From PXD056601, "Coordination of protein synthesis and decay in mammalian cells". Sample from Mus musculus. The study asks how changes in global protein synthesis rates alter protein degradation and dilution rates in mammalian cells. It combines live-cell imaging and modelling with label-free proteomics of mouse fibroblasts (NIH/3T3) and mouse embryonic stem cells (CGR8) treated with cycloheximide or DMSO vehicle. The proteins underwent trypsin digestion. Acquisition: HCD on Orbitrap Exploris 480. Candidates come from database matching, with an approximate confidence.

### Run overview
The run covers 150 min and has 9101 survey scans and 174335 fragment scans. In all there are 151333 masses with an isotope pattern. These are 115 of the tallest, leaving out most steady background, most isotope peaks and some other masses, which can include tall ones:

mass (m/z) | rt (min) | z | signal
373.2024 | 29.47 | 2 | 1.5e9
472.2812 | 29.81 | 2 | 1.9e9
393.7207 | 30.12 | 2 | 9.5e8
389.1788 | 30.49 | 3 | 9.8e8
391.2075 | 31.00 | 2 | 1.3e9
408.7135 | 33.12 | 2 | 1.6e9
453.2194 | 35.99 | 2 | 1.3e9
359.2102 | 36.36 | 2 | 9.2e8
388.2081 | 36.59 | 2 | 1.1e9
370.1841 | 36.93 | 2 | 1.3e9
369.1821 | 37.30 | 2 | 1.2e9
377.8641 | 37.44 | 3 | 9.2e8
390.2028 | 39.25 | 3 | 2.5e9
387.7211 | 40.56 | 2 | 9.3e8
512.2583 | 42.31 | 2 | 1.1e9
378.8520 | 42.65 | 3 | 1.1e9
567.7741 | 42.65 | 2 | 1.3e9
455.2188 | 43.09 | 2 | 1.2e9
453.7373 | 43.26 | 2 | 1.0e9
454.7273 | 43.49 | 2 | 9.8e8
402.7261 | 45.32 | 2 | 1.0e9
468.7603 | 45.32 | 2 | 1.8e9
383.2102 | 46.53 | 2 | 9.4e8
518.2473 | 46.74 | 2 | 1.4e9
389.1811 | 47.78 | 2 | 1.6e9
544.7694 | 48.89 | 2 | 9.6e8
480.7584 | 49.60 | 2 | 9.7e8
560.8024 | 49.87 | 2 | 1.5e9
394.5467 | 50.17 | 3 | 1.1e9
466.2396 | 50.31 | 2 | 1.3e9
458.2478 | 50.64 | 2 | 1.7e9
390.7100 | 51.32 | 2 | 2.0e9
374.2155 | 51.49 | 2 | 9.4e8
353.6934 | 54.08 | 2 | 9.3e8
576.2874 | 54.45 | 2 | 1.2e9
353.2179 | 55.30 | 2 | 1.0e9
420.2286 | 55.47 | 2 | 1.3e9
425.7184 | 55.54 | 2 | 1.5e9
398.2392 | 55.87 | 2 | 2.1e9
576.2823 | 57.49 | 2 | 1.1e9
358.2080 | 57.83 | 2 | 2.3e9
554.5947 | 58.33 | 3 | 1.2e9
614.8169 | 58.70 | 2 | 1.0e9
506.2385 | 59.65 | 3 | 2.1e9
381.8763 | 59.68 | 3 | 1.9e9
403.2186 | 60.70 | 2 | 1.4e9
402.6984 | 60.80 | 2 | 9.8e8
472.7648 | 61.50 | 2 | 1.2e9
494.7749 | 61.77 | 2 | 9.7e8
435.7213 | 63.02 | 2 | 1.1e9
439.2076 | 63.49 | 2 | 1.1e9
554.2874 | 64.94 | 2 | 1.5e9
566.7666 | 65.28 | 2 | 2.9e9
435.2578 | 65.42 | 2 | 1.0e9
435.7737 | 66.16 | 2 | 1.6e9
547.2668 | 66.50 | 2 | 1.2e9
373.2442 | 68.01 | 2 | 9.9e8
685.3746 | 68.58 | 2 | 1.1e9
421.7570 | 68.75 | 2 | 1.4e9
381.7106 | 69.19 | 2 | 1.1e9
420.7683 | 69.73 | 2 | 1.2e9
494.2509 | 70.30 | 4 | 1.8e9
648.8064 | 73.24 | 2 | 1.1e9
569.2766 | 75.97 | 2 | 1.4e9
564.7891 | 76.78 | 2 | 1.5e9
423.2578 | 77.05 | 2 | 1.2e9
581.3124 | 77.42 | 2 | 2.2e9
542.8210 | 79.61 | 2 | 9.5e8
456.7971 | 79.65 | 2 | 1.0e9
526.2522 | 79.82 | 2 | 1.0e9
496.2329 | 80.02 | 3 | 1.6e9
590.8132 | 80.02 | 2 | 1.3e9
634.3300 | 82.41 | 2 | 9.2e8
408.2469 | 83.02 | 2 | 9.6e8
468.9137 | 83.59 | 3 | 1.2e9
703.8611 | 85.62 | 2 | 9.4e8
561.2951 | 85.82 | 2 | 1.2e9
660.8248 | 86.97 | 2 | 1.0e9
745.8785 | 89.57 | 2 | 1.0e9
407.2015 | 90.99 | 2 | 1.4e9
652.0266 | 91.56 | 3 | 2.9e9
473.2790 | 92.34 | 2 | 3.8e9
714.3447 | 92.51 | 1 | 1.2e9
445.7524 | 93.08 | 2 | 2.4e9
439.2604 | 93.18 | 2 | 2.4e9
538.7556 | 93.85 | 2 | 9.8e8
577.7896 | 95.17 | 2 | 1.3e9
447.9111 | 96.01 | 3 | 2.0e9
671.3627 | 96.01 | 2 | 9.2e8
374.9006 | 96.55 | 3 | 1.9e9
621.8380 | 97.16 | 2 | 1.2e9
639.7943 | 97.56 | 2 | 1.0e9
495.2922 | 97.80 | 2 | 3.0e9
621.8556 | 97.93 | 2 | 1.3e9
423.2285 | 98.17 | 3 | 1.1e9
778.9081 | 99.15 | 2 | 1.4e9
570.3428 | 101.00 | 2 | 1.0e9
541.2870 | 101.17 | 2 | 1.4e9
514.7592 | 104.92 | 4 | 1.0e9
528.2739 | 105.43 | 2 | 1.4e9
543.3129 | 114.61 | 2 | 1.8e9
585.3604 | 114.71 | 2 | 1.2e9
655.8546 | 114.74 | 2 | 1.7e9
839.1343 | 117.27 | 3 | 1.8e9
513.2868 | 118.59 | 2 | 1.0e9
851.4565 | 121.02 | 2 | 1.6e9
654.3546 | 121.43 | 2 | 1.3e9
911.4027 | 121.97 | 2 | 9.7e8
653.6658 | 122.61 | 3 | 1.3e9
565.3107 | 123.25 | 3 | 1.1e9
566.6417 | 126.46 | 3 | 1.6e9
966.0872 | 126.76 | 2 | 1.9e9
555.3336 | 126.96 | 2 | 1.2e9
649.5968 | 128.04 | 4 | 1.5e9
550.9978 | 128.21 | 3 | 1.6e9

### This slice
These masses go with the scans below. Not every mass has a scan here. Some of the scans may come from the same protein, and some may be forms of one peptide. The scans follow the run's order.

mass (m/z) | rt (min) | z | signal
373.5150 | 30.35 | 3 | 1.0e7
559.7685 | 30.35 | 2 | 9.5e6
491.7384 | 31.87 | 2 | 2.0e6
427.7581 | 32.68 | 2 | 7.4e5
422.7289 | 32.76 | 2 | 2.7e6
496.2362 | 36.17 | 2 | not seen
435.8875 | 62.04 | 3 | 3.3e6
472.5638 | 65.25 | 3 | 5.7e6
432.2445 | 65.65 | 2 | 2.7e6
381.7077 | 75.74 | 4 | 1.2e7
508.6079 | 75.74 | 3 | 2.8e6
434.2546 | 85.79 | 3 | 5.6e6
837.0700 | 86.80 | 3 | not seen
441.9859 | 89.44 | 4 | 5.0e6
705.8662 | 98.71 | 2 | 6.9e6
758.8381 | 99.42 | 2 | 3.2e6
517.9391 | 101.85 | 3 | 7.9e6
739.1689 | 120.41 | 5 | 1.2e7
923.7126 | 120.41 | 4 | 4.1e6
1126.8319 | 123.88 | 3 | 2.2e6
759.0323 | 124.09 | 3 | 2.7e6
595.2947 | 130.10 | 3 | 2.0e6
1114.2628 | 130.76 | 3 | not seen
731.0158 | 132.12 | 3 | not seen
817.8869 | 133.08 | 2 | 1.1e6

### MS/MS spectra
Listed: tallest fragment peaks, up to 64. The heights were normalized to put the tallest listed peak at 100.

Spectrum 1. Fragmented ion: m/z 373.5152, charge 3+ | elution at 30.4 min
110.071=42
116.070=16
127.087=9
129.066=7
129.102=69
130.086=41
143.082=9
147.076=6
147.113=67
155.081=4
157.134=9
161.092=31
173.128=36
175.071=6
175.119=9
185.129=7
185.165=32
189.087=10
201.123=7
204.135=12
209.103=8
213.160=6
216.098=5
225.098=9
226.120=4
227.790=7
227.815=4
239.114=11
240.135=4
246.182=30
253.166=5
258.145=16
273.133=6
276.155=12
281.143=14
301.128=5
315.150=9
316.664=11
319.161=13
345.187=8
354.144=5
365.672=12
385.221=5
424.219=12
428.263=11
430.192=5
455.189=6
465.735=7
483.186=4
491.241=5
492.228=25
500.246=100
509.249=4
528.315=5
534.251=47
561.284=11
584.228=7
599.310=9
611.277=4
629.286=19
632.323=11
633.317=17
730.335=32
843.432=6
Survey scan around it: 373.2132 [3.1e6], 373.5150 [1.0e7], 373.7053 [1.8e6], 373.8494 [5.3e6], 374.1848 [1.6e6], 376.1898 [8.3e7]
Peaks accounted for: y1 147.11; y2 276.16; y4 492.23; y5 629.29; y5++ 315.15; y6 730.34; y6++ 365.67; y7 843.43; y8++ 465.74; y9++ 509.25; b2 189.09; y1-H2O 129.10; y1-NH3 130.09; y2-H2O 258.15; y5-H2O 611.28; y9-H2O++ 500.25; a2 161.09; SS-CO internal 147.08; SL-CO internal 173.13; SS internal 175.07; SL internal 201.12; HS internal 225.10; TH internal 239.11; THSE internal 455.19; HSEE internal 483.19; immonium H 110.07
Interpretation: TSSLTHSEEK (confidence 99%)

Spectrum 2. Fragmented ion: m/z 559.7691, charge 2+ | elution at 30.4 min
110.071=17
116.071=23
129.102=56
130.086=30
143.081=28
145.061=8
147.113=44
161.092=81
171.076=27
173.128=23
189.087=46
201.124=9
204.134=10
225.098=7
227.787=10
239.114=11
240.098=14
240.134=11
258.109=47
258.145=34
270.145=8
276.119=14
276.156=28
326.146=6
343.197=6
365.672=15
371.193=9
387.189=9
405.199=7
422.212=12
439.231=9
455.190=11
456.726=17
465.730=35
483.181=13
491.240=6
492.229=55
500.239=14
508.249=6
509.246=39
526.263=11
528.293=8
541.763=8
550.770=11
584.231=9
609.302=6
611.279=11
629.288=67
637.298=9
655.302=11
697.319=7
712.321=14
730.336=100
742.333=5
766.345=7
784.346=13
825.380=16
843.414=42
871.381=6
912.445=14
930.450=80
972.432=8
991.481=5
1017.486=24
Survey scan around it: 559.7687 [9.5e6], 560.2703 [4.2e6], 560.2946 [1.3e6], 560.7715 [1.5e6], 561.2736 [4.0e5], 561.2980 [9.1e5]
Same neutral mass as scan 1, in a different charge state and at about the same time. The peaks in common include that scan's y2, y4, y5, y6, y6++, y7, y8++ and y9++.
Peaks accounted for: y1 147.11; y2 276.16; y3 405.20; y4 492.23; y5 629.29; y6 730.34; y6++ 365.67; y7 843.41; y7++ 422.21; y8 930.45; y8++ 465.73; y9 1017.49; y9++ 509.25; b2 189.09; b3 276.12; b9 972.43; y1-H2O 129.10; y1-NH3 130.09; y2-H2O 258.15; y3-H2O 387.19; y5-H2O 611.28; y6-H2O 712.32; y8-H2O 912.45; y8-H2O++ 456.73; y9-H2O++ 500.24; b2-H2O 171.08; b3-H2O 258.11; b4-H2O 371.19; b6-H2O 609.30; b8-H2O 825.38; a2 161.09; SL-CO internal 173.13; SL internal 201.12; HS internal 225.10; TH internal 239.11; THS internal 326.15; SLTH internal 439.23; THSE internal 455.19; HSEE internal 483.18; immonium H 110.07
Interpretation: TSSLTHSEEK (confidence 99%)

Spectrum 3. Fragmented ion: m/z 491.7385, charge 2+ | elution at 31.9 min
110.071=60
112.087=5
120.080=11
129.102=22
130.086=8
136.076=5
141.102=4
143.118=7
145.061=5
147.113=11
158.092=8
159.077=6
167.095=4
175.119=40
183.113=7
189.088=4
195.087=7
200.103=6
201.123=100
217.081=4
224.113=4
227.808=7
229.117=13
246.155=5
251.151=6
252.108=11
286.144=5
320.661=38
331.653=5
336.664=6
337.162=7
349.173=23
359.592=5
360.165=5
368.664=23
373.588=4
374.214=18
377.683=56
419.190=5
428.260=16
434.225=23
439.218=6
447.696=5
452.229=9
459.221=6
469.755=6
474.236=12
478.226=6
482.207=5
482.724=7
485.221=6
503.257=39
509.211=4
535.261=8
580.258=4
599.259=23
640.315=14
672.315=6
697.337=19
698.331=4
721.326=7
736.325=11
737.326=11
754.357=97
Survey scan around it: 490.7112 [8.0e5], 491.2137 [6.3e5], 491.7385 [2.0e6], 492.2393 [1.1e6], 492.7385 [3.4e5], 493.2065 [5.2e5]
Peaks accounted for: y1 175.12; y2 246.16; y3 374.21; y4 503.26; y5 640.32; y5++ 320.66; y6 697.34; y6++ 349.17; y7 754.36; y7++ 377.68; y8++ 434.23; b2 229.12; b7 737.33; y1-NH3 158.09; a2 201.12; GH internal 195.09; QA internal 200.10; GGH internal 252.11; immonium H 110.07; immonium R-NH3 112.09
Interpretation: DLGGHEQAR (confidence 99%)

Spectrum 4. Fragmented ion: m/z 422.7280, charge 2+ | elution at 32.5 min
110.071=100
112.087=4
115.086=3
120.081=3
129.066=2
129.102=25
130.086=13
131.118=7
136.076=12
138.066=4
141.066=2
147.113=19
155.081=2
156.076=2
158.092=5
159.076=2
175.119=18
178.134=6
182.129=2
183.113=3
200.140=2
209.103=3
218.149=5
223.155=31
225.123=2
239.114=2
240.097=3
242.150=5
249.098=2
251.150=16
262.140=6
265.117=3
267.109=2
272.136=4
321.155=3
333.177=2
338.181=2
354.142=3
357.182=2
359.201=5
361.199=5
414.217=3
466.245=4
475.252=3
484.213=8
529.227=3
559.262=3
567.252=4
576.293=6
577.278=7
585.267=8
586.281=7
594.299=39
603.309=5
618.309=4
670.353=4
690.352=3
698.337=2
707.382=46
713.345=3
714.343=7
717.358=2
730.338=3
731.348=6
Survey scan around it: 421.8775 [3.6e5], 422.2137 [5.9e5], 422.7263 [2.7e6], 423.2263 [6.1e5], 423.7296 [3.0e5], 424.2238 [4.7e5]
Peaks accounted for: y1 147.11; b2 272.14; b4 484.21; b5 585.27; b6 698.34; y1-H2O 129.10; y1-NH3 130.09; y6-H2O 670.35; b5-H2O 567.25; p-NH3++ 414.22; immonium R-NH3 112.09
Interpretation: RDPDTLK (confidence 75%); LQQNVDK (confidence 15%)
Another sequence also explains some of the peaks.

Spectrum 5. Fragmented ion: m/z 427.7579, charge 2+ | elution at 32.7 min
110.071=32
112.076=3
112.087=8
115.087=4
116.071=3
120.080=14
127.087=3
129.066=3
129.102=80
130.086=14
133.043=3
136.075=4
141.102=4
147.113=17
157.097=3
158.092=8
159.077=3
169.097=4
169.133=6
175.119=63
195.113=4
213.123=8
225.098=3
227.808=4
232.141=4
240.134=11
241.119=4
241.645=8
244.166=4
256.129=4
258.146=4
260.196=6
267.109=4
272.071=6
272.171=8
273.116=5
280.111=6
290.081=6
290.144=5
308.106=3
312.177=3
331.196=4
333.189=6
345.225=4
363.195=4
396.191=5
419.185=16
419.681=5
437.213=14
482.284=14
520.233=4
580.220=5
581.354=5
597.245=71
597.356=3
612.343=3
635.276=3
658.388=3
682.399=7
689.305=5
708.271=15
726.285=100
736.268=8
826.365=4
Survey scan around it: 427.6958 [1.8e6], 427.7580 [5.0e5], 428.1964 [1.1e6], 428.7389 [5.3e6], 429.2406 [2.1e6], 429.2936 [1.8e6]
Peaks accounted for: nothing assigned
Interpretation: no confident match

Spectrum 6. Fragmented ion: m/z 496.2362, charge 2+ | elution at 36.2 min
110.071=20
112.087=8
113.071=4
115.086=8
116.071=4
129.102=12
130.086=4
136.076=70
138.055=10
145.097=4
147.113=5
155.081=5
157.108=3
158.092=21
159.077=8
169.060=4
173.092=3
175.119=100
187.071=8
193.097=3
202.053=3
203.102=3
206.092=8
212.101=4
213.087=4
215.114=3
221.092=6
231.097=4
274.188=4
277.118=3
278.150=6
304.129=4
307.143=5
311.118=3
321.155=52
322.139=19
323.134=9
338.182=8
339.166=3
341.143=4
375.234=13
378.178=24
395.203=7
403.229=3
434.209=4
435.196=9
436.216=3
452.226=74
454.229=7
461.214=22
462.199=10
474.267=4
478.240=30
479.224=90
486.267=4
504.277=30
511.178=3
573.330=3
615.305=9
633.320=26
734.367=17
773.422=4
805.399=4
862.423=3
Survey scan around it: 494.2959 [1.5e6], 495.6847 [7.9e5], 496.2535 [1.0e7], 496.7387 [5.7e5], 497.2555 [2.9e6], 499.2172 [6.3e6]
Peaks accounted for: y1 175.12; y2 274.19; y3 375.23; y4 504.28; y5 633.32; y6 734.37; y7 805.40; y8 862.42; b2 187.07; y1-H2O 157.11; y1-NH3 158.09; y4-H2O 486.27; y5-H2O 615.31; b2-H2O 169.06; b4-H2O 341.14; a2 159.08; immonium R-NH3 112.09
Interpretation: EGATEETVR (confidence 99%)

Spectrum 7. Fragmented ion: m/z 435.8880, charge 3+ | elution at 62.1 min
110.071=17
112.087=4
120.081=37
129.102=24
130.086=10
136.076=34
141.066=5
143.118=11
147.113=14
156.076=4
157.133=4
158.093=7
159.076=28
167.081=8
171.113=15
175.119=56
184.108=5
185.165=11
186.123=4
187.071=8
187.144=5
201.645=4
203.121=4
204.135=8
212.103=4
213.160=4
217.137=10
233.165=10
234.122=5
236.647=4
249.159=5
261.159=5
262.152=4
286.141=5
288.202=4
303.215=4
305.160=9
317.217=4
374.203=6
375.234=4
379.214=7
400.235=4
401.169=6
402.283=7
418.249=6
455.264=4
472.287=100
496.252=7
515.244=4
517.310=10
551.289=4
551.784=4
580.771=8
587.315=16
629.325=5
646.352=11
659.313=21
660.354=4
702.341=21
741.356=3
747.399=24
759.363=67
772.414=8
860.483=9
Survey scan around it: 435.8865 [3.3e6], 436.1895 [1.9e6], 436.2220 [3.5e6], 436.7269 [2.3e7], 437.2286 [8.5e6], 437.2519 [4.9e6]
Peaks accounted for: y1 175.12; y2 303.22; y3 402.28; y3++ 201.65; y4 517.31; y5 646.35; y6 747.40; y6++ 374.20; y7 860.48; b2 187.07; y1-NH3 158.09; y5-NH3 629.33; y9-H2O++ 551.29; y9-NH3++ 551.78; a2 159.08; immonium R-NH3 112.09
Interpretation: DAQMLTEDVKR (confidence 99%)
Probable second peptide in the scan: LGDDPLSR (2+, m/z 436.73): b2 171.11; y2 262.15; b3 286.14; y3 375.23; b4 401.17; y4 472.29; y5 587.32; y6 702.34; y7 759.36

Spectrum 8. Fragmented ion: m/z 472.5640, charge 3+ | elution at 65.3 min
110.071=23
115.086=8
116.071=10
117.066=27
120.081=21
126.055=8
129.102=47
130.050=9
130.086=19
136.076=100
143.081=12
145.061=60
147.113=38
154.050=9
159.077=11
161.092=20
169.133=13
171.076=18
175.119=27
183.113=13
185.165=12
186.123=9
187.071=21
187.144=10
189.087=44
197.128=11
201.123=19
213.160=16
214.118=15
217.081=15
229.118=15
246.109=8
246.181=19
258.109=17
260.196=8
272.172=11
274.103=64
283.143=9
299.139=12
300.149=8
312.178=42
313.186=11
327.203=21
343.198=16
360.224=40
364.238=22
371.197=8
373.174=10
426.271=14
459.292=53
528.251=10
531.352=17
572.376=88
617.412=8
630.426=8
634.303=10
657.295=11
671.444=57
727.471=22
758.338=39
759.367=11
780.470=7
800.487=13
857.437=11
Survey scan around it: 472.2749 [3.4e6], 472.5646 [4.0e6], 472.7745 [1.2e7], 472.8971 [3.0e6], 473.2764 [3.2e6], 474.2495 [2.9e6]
Peaks accounted for: y1 175.12; y2 312.18; y4 528.25; y5 657.30; y6 758.34; b2 189.09; b2-H2O 171.08; a2 161.09; immonium H 110.07
Interpretation: TSAADLVTETDHR (confidence 99%)
Probable second peptide in the scan: SGEVLVNVK (2+, m/z 472.77): b2 145.06; y1 147.11; y2 246.18; b3 274.10; y3 360.22; b4 373.17; y4 459.29; y5 572.38; y6 671.44; y7 800.49

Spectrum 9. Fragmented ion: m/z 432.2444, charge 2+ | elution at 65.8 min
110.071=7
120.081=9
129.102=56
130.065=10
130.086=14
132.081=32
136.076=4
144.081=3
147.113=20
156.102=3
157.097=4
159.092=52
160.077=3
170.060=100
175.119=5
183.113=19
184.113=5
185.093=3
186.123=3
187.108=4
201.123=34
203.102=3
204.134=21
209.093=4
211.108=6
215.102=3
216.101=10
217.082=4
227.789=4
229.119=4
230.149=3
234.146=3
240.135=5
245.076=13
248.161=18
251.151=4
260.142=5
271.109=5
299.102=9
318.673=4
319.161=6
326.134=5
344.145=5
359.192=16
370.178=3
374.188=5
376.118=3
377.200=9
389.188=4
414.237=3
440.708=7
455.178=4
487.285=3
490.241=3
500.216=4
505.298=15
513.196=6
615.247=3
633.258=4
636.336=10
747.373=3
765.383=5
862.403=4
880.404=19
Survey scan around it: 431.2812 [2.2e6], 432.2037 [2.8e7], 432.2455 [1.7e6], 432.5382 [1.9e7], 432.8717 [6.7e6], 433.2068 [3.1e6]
Peaks accounted for: nothing assigned
Interpretation: no confident match
A peptide near this m/z would explain some peaks: WEVDEMKETK (3+, m/z 432.20): y1 147.11; y2 248.16; y3 377.20; y4 505.30; y5 636.34; y6 765.38; y7 880.40

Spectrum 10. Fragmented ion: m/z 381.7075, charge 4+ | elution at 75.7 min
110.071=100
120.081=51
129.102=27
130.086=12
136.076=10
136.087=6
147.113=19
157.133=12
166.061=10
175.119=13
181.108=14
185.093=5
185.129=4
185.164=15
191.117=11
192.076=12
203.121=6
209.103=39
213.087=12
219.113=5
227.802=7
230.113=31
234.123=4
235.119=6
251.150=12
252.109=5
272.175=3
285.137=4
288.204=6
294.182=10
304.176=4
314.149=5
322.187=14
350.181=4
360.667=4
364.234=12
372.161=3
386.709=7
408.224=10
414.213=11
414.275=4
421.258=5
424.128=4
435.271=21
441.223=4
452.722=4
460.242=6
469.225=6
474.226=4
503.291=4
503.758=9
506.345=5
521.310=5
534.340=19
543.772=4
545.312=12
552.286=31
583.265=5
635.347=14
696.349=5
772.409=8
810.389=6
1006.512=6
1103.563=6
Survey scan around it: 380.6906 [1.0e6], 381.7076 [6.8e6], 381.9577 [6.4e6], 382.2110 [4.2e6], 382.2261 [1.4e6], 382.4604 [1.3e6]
Peaks accounted for: y1 147.11; y2 294.18; y3 408.22; y4 521.31; y5 635.35; y6 772.41; y6++ 386.71; y7++ 460.24; y8 1006.51; y8++ 503.76; y9 1103.56; y9++ 552.29; y10+++ 414.21; b4 421.26; y1-H2O 129.10; y1-NH3 130.09; y9-NH3++ 543.77; a2 185.16; IA-CO internal 157.13; AH-CO internal 181.11; PS internal 185.09; IA internal 185.13; AH internal 209.10; HP internal 235.12; HN internal 252.11; FH internal 285.14; IAH internal 322.19; PSFHN internal 583.27; PSFHNI internal 696.35; immonium H 110.07; immonium F 120.08
Interpretation: VIAHPSFHNINFK (confidence 99%)

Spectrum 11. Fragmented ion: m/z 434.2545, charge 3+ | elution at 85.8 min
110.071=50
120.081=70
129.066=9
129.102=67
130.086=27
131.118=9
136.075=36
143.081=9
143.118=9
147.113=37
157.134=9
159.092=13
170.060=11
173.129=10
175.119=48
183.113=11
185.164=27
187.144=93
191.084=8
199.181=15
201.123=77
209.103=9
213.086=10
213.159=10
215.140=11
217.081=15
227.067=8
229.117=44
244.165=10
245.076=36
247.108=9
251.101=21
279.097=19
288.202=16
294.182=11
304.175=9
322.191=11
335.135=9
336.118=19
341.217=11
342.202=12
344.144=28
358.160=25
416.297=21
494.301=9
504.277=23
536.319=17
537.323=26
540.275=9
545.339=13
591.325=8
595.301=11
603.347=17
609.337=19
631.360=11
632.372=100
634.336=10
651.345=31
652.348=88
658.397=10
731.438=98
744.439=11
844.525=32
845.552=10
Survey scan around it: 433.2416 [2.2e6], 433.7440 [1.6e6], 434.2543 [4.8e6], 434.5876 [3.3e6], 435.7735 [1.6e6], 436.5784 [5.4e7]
Peaks accounted for: y1 147.11; y3 416.30; y4 545.34; y5 632.37; y6 731.44; y7 844.53; b2 229.12; b3 344.14; y1-H2O 129.10; y1-NH3 130.09; a2 201.12; DLI internal 342.20; EDL internal 358.16
Interpretation: VEDLIVSELRK (confidence 99%)

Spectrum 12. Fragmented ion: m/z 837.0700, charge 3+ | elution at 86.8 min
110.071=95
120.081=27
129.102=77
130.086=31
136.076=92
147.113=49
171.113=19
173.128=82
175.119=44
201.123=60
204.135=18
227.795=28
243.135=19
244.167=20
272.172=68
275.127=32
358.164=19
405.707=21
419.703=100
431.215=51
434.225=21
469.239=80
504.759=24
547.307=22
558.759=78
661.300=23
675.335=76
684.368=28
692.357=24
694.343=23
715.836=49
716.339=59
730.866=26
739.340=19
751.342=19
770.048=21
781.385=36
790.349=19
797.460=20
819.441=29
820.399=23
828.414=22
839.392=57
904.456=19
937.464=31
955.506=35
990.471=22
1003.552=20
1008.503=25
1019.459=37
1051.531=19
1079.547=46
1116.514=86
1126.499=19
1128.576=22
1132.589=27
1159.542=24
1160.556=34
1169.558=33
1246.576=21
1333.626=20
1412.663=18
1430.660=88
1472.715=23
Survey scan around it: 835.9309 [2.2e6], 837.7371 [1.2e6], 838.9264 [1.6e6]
Peaks accounted for: y1 147.11; y2 204.14; y4 434.23; y5 547.31; y6 684.37; y7 797.46; y10 1159.54; y11 1246.58; y12 1333.63; y13 1430.66; y13++ 715.84; y14++ 751.34; b2 275.13; b4 431.22; b6 675.34; b7++ 419.70; b8 937.46; b8++ 469.24; b9 1008.50; b9++ 504.76; b10 1079.55; y1-H2O 129.10; y1-NH3 130.09; y13-H2O 1412.66; b7-H2O 820.40; b15-H2O++ 790.35; VA internal 171.11; LE internal 243.14; immonium H 110.07; immonium F 120.08; immonium Y 136.08; y13++ isotope 716.34
Interpretation: HHGVPFYVAAPSSSC[+57.0215]DLHLETGK (confidence 99%)

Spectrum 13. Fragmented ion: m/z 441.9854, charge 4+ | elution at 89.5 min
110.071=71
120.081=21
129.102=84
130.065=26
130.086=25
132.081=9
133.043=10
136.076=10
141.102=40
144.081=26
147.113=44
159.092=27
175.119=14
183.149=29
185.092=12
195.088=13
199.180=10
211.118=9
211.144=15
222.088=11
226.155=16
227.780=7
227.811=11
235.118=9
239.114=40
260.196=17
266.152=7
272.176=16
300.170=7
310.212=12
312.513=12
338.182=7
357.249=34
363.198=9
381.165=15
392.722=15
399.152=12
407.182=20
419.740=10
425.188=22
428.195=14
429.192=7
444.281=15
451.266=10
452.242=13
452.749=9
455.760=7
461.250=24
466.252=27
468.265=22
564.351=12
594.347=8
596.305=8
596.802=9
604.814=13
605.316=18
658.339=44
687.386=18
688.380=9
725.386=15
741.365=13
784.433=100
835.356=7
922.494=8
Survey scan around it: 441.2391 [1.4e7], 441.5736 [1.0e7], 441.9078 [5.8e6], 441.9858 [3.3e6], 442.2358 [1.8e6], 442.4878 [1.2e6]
Peaks accounted for: y1 175.12; y4 466.25; y5 594.35; y6 725.39; y6++ 363.20; y7++ 419.74; y8++ 468.27; y8+++ 312.51; y12-H2O++ 687.39; immonium H 110.07; immonium C(cam) 133.04
Interpretation: NVC[+57.0215]TELLPIMKPHGR (confidence 90%)

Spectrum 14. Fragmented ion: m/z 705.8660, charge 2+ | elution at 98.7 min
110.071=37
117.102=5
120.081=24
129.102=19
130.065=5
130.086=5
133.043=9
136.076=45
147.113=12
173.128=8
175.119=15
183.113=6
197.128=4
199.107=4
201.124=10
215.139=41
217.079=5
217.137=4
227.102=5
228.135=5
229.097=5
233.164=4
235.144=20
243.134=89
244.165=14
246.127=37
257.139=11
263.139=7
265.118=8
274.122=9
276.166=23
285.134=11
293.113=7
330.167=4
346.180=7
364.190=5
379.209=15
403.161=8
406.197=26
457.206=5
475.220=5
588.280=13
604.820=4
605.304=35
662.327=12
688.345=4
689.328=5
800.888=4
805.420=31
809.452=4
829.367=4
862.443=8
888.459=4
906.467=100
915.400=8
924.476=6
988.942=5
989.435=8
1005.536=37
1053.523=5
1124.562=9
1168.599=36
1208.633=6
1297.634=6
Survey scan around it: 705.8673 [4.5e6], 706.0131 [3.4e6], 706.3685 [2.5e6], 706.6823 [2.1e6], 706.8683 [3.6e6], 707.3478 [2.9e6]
Peaks accounted for: y1 175.12; y3 379.21; y5 605.30; y7 805.42; y8 906.47; y9 1005.54; y10 1168.60; y11 1297.63; b2 243.13; b3 406.20; y5-NH3 588.28; y6-H2O 688.35; y6-NH3 689.33; y8-H2O 888.46; a2 215.14; VT-CO internal 173.13; VT-H2O internal 183.11; TP internal 199.11; VT internal 201.12; PE internal 227.10; YV-CO internal 235.14; YV internal 263.14; EY-CO internal 265.12; EY internal 293.11; immonium F 120.08; immonium Y 136.08
Interpretation: IEYVTVTPEGFR (confidence 99%)
Probable second peptide in the scan: C[+57.0215]LELFSELAEDKENYKK (3+, m/z 706.01): y1 147.11; b2 274.12; y6 809.45; y7 924.48; y8 1053.52; y9 1124.56

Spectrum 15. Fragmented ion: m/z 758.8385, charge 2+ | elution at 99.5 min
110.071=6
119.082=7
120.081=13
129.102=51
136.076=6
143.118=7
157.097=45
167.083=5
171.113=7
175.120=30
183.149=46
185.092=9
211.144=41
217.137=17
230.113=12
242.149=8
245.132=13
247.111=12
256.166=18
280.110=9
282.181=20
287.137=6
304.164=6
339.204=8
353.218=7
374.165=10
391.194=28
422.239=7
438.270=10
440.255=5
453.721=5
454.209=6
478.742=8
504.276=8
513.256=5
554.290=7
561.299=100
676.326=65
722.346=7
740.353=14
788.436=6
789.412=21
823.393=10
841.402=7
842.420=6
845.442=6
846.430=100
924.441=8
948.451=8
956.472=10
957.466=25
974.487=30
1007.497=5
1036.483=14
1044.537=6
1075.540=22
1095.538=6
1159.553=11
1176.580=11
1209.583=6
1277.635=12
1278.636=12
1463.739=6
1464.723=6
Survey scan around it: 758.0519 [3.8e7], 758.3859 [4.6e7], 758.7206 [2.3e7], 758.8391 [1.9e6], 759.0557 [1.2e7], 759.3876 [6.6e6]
Peaks accounted for: y1 175.12; y7 788.44; y9 1095.54; y10 1209.58; immonium F 120.08
Interpretation: C[+57.0215]FNFC[+57.0215]ATIEQAR (confidence 90%)

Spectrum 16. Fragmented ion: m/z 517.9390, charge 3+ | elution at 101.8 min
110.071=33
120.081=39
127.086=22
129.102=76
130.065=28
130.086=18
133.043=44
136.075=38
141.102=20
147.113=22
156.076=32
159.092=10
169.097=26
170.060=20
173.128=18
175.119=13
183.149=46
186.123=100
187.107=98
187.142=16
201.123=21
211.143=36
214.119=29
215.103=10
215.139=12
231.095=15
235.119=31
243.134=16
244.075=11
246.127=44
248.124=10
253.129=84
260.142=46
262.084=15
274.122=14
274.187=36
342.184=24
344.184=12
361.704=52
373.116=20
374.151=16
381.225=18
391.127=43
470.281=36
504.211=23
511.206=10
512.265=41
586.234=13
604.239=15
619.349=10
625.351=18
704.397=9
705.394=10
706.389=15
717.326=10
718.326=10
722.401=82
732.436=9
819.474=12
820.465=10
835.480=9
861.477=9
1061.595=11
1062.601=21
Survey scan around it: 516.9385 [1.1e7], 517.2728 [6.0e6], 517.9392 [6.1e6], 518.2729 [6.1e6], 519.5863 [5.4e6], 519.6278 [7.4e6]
Against scan 13, this peptide measures about 213.12 Da lighter. Shifted by that mass, divided by the ion's charge: scan 13's y4 to 253.13 (y2 here), y5 to 381.23 (y3 here), y6 to 512.27 (y4 here), y8++ to 361.70 (y6++ here).
Peaks accounted for: y1 156.08; y2 253.13; y3 381.23; y4 512.27; y5 625.35; y6 722.40; y6++ 361.70; y7 835.48; b2 214.12; b3 374.15; b5 604.24; b6 717.33; y2-H2O 235.12; y4-NH3++ 248.12; b5-H2O 586.23; a2 186.12; PIM internal 342.18; TEL internal 344.18; C[+57.0215]TE-H2O internal 373.12; C[+57.0215]TE internal 391.13; PIMK internal 470.28; C[+57.0215]TEL internal 504.21; immonium H 110.07; immonium C(cam) 133.04
Interpretation: NVC[+57.0215]TELLPIMKPH (confidence 99%)

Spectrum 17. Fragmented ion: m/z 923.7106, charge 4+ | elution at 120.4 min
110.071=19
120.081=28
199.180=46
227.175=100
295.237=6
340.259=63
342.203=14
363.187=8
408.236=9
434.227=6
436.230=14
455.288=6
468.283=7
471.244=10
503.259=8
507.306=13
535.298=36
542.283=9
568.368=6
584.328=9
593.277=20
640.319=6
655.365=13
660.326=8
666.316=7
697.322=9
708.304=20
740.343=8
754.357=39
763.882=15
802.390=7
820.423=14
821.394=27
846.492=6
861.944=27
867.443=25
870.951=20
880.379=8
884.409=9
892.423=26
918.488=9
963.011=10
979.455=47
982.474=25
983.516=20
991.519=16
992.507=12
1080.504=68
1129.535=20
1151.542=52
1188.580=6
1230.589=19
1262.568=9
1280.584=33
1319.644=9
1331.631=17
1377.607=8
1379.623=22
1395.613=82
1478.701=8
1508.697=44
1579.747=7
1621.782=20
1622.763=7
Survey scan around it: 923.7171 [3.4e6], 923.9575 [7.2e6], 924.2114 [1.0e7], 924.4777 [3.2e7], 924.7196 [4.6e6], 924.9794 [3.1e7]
Compared with scan 3, this peptide measures about 2709.35 Da heavier. Recurring here: scan 3's y4, y5, y7 and y8++.
Peaks accounted for: y4 503.26; y5 640.32; y7 754.36; y8 867.44; y8++ 434.23; y9 982.47; y10 1129.54; y11 1230.59; y12 1331.63; y12++ 666.32; y13 1478.70; y14 1579.75; y16++ 884.41; b4 436.23; b5 535.30; b8 846.49; b14++ 763.88; b15++ 820.42; b16++ 870.95; b18++ 963.01; b19++ 991.52; b16-H2O++ 861.94; b17-H2O++ 918.49; a4 408.24; a5 507.31; immonium H 110.07; immonium F 120.08
Interpretation: LGQHVPTLHPTSEELTIAGMTFTTFDLGGHEQAR (confidence 99%)
Probable second peptide in the scan: ILLLDEATSALDTESEK (2+, m/z 924.48): b2 227.18; b3 340.26; y3 363.19; b5 568.37; y5 593.28; y6 708.30; y8 892.42; y9 979.46; y10 1080.50; y11 1151.54; y12 1280.58; y13 1395.61; y14 1508.70; y15 1621.78

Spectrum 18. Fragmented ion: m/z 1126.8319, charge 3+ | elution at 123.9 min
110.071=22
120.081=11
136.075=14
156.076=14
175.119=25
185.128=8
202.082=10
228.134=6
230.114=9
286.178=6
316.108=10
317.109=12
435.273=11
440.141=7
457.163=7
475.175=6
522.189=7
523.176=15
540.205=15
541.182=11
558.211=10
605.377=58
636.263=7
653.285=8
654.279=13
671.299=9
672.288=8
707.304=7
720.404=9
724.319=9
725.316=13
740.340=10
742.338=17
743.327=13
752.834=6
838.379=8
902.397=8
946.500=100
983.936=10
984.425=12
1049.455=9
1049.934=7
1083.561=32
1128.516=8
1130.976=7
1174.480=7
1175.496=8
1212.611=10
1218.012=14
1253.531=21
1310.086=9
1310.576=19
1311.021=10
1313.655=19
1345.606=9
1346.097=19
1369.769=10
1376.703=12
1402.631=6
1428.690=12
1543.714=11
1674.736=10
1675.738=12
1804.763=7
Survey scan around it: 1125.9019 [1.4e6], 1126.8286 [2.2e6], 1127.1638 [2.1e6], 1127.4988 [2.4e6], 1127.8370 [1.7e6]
Peaks accounted for: y1 175.12; y3 435.27; y5 605.38; y6 720.40; y8 946.50; y9 1083.56; y10 1212.61; y11 1313.66; y12 1428.69; y13 1543.71; y14 1674.74; y15++ 902.40; y16++ 983.94; y17++ 1049.46; y18++ 1130.98; y19++ 1174.48; y20++ 1218.01; y21++ 1253.53; y22++ 1310.09; y23++ 1345.61; b2 202.08; b3 317.11; b5 475.18; b5-H2O 457.16; b6-H2O 558.21; b7-H2O 671.30; b7-NH3 672.29; b8-H2O 742.34; b8-NH3 743.33; LA internal 185.13; TLA internal 286.18; immonium H 110.07; immonium F 120.08; immonium Y 136.08; y22++ isotope 1310.58; y23++ isotope 1346.10; y14 isotope 1675.74
Interpretation: SNDGTTLAIASSYMYEMDDTEHPEDGIFIR (confidence 99%)

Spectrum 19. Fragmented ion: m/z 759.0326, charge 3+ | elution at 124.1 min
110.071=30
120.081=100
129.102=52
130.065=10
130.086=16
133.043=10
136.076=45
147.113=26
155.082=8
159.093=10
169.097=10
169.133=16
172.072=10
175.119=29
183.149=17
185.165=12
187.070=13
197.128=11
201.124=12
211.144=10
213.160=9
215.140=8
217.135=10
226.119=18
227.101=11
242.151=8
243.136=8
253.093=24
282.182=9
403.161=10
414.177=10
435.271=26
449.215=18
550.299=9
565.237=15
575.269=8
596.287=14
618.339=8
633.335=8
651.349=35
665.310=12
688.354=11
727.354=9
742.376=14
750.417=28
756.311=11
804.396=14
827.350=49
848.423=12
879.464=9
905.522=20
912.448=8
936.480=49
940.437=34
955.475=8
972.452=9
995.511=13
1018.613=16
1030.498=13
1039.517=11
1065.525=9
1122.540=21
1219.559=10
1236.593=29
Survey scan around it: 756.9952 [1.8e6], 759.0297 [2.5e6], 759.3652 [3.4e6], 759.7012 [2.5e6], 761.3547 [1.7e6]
Peaks accounted for: y1 175.12; y3 435.27; y4 550.30; y5 651.35; y6 750.42; y7 879.46; y8 936.48; y9 1065.53; y10 1122.54; y11 1236.59; b2 253.09; b4 449.22; b5 596.29; b6 756.31; b7 827.35; b7++ 414.18; b8 940.44; b9 1039.52; y5-H2O 633.34; y11-NH3 1219.56; PV-CO internal 169.13; NG internal 172.07; LV-CO internal 185.17; GE internal 187.07; PV internal 197.13; VT internal 201.12; LV internal 213.16; PVFC[+57.0215]A internal 575.27; PVFC[+57.0215]AL internal 688.35; immonium H 110.07; immonium F 120.08; immonium C(cam) 133.04
Interpretation: DHPVFC[+57.0215]ALVNGEGEVTDFLR (confidence 99%)

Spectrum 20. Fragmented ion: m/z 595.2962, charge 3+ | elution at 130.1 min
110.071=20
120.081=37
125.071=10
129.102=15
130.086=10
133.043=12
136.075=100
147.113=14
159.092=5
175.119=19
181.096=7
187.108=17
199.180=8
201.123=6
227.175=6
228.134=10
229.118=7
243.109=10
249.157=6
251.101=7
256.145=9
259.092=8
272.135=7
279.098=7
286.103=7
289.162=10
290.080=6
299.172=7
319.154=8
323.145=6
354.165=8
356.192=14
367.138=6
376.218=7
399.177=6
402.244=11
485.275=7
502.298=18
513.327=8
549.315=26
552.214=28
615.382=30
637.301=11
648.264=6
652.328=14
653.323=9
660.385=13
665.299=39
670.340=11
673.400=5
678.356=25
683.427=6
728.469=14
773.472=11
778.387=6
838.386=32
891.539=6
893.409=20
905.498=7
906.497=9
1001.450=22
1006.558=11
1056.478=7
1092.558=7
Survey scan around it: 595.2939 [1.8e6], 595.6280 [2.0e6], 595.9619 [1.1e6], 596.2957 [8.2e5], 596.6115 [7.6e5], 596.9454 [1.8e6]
Peaks accounted for: y1 175.12; y2 289.16; y3 402.24; y4 549.32; y5 678.36; y6 838.39; y7 1001.45; b2 259.09; b6 670.34; y2-NH3 272.14; b3-H2O 354.17; b6-H2O 652.33; LNA internal 299.17; immonium F 120.08; immonium C(cam) 133.04; immonium Y 136.08
Interpretation: EELLNALYC[+57.0215]EFINR (confidence 99%)

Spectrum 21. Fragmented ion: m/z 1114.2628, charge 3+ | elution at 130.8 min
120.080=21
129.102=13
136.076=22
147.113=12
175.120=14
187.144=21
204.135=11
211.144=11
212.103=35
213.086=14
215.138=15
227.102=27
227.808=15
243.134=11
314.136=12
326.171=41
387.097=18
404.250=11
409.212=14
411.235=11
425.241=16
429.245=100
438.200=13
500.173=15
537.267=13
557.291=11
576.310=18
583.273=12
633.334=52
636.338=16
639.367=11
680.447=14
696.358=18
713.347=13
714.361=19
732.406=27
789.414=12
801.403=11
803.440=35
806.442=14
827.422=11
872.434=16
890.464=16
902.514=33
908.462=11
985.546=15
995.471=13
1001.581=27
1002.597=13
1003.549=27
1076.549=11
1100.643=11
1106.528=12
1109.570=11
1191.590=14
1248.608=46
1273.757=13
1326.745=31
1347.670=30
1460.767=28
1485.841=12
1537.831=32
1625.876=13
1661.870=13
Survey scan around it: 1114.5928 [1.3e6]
Peaks accounted for: y1 147.11; y2 204.14; y5 429.25; y6 576.31; y7 633.33; y8 732.41; y9 803.44; y10 902.51; y11 1001.58; y12 1100.64; y14 1326.75; y16 1537.83; b2 215.14; b9 890.46; b10 1003.55; y1-H2O 129.10; b10-H2O 985.55; a2 187.14; PL internal 211.14; PN internal 212.10; PE internal 227.10; PES internal 314.14; PEV internal 326.17; PEVV internal 425.24; PNPE internal 438.20; PNPEV internal 537.27; PNPEVV internal 636.34; immonium F 120.08; immonium Y 136.08
Interpretation: TISSAGPLYLPESSSLLSPNPEVVVAVGFPGAGK (confidence 90%)

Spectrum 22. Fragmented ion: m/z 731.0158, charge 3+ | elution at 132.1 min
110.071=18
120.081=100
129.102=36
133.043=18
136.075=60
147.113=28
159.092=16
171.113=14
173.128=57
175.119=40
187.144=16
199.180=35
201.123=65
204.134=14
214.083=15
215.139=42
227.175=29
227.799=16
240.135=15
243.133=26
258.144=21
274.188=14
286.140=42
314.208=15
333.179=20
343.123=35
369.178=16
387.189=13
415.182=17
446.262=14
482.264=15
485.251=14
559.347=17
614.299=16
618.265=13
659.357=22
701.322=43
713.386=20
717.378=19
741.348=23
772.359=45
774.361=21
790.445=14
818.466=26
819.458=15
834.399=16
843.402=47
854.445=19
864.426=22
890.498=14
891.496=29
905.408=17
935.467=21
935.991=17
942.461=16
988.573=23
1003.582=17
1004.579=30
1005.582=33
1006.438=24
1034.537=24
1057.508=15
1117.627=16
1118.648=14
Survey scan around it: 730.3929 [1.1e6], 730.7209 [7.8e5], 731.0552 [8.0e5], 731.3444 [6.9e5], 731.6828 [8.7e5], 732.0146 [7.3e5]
Peaks accounted for: nothing assigned
Interpretation: not identified
A peptide near this m/z would explain some peaks: AGYTDQVVIGMDVAASEFYR (3+, m/z 731.34): y1 175.12; y3 485.25; y5 701.32; y6 772.36; b8 834.40; y7 843.40

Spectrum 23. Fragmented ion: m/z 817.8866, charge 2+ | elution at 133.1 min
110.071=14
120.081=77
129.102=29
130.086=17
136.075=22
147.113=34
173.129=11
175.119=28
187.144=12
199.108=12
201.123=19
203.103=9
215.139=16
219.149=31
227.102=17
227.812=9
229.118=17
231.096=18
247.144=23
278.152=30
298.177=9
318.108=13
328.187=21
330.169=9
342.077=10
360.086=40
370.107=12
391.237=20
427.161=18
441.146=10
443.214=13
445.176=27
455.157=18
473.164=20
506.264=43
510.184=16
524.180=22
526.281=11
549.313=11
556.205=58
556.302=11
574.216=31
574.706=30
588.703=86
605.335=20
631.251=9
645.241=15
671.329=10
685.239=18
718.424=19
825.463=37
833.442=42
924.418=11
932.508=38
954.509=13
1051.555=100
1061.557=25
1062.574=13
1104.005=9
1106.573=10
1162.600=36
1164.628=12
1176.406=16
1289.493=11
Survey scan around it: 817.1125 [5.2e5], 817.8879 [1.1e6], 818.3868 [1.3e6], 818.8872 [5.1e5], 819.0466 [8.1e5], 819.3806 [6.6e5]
Peaks accounted for: y1 147.11; y2 278.15; y3 391.24; y4 506.26; y5 605.34; y6 718.42; y7 833.44; y8 932.51; y9 1061.56; y10 1162.60; b3 360.09; b4 473.16; b5 574.22; y1-H2O 129.10; y1-NH3 130.09; b3-H2O 342.08; b4-H2O 455.16; b5-H2O 556.21; b6-H2O 685.24; a4 445.18; VDL internal 328.19; DLVD internal 443.21
Interpretation: C[+39.9949]DTLTEVDLVDLMK (confidence 70%)

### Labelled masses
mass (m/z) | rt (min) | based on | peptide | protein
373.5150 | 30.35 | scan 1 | TSSLTHSEEK | Ranbp3
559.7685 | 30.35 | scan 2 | TSSLTHSEEK | Ranbp3
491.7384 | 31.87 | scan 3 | DLGGHEQAR | Sar1a
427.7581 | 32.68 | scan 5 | unassigned | -
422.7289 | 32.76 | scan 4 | RDPDTLK (uncertain) | Impa2, if the peptide is right
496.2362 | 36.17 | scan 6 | EGATEETVR | Mri1
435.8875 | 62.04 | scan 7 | DAQMLTEDVKR | Supt6h
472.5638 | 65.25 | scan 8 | TSAADLVTETDHR | Impa2
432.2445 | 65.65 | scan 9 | unassigned | -
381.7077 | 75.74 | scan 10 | VIAHPSFHNINFK | Supt6h
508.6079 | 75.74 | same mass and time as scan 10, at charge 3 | VIAHPSFHNINFK | Supt6h
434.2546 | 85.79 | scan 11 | VEDLIVSELRK | Impa2
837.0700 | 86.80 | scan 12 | HHGVPFYVAAPSSSC[+57.0215]DLHLETGK | Mri1
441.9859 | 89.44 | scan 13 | NVC[+57.0215]TELLPIMKPHGR | Cbr3
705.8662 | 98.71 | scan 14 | IEYVTVTPEGFR | Supt6h
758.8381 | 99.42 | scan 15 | C[+57.0215]FNFC[+57.0215]ATIEQAR | Pnkp
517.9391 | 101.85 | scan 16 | NVC[+57.0215]TELLPIMKPH | Cbr3
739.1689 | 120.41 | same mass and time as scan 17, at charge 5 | LGQHVPTLHPTSEELTIAGMTFTTFDLGGHEQAR | Sar1a
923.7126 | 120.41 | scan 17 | LGQHVPTLHPTSEELTIAGMTFTTFDLGGHEQAR | Sar1a
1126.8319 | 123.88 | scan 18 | SNDGTTLAIASSYMYEMDDTEHPEDGIFIR | Bub3
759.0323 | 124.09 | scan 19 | DHPVFC[+57.0215]ALVNGEGEVTDFLR | Supt6h
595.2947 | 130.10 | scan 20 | EELLNALYC[+57.0215]EFINR | Supt6h
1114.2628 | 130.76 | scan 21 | TISSAGPLYLPESSSLLSPNPEVVVAVGFPGAGK | Pnkp
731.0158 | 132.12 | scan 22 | unassigned | -
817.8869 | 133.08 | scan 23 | C[+39.9949]DTLTEVDLVDLMK (uncertain) | Cbr3, if the peptide is right

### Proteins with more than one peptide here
- Scans 3 and 17: 2 peptides of Small COPII coat GTPase SAR1A (Sar1a, P36536). These scans cover residues 50-83 of its 198 residues.
- Scans 6 and 12: 2 peptides of Methylthioribose-1-phosphate isomerase (Mri1, Q9CQT1). These scans cover residues 114-122 and 271-293 of its 369 residues.
- Scans 7, 10, 14, 19 and 20: 5 peptides of Transcription elongation factor SPT6 (Supt6h, Q62383). These scans cover residues 791-810, 856-866, 952-965, 1329-1341 and 1484-1495 of its 1726 residues.
- Scans 8 and 11: 2 peptides of Inositol monophosphatase 2 (Impa2, Q91UZ5). These scans cover residues 50-73 of its 290 residues. Scan 4 may belong here too.
- Scans 13 and 16: 2 peptides of Carbonyl reductase [NADPH] 3 (Cbr3, Q8K354). These scans cover residues 120-134 of its 277 residues. Scan 23 may belong here too.
- Scans 15 and 21: 2 peptides of Bifunctional polynucleotide phosphatase/kinase (Pnkp, Q9JLV6). These scans cover residues 344-377 and 446-457 of its 522 residues.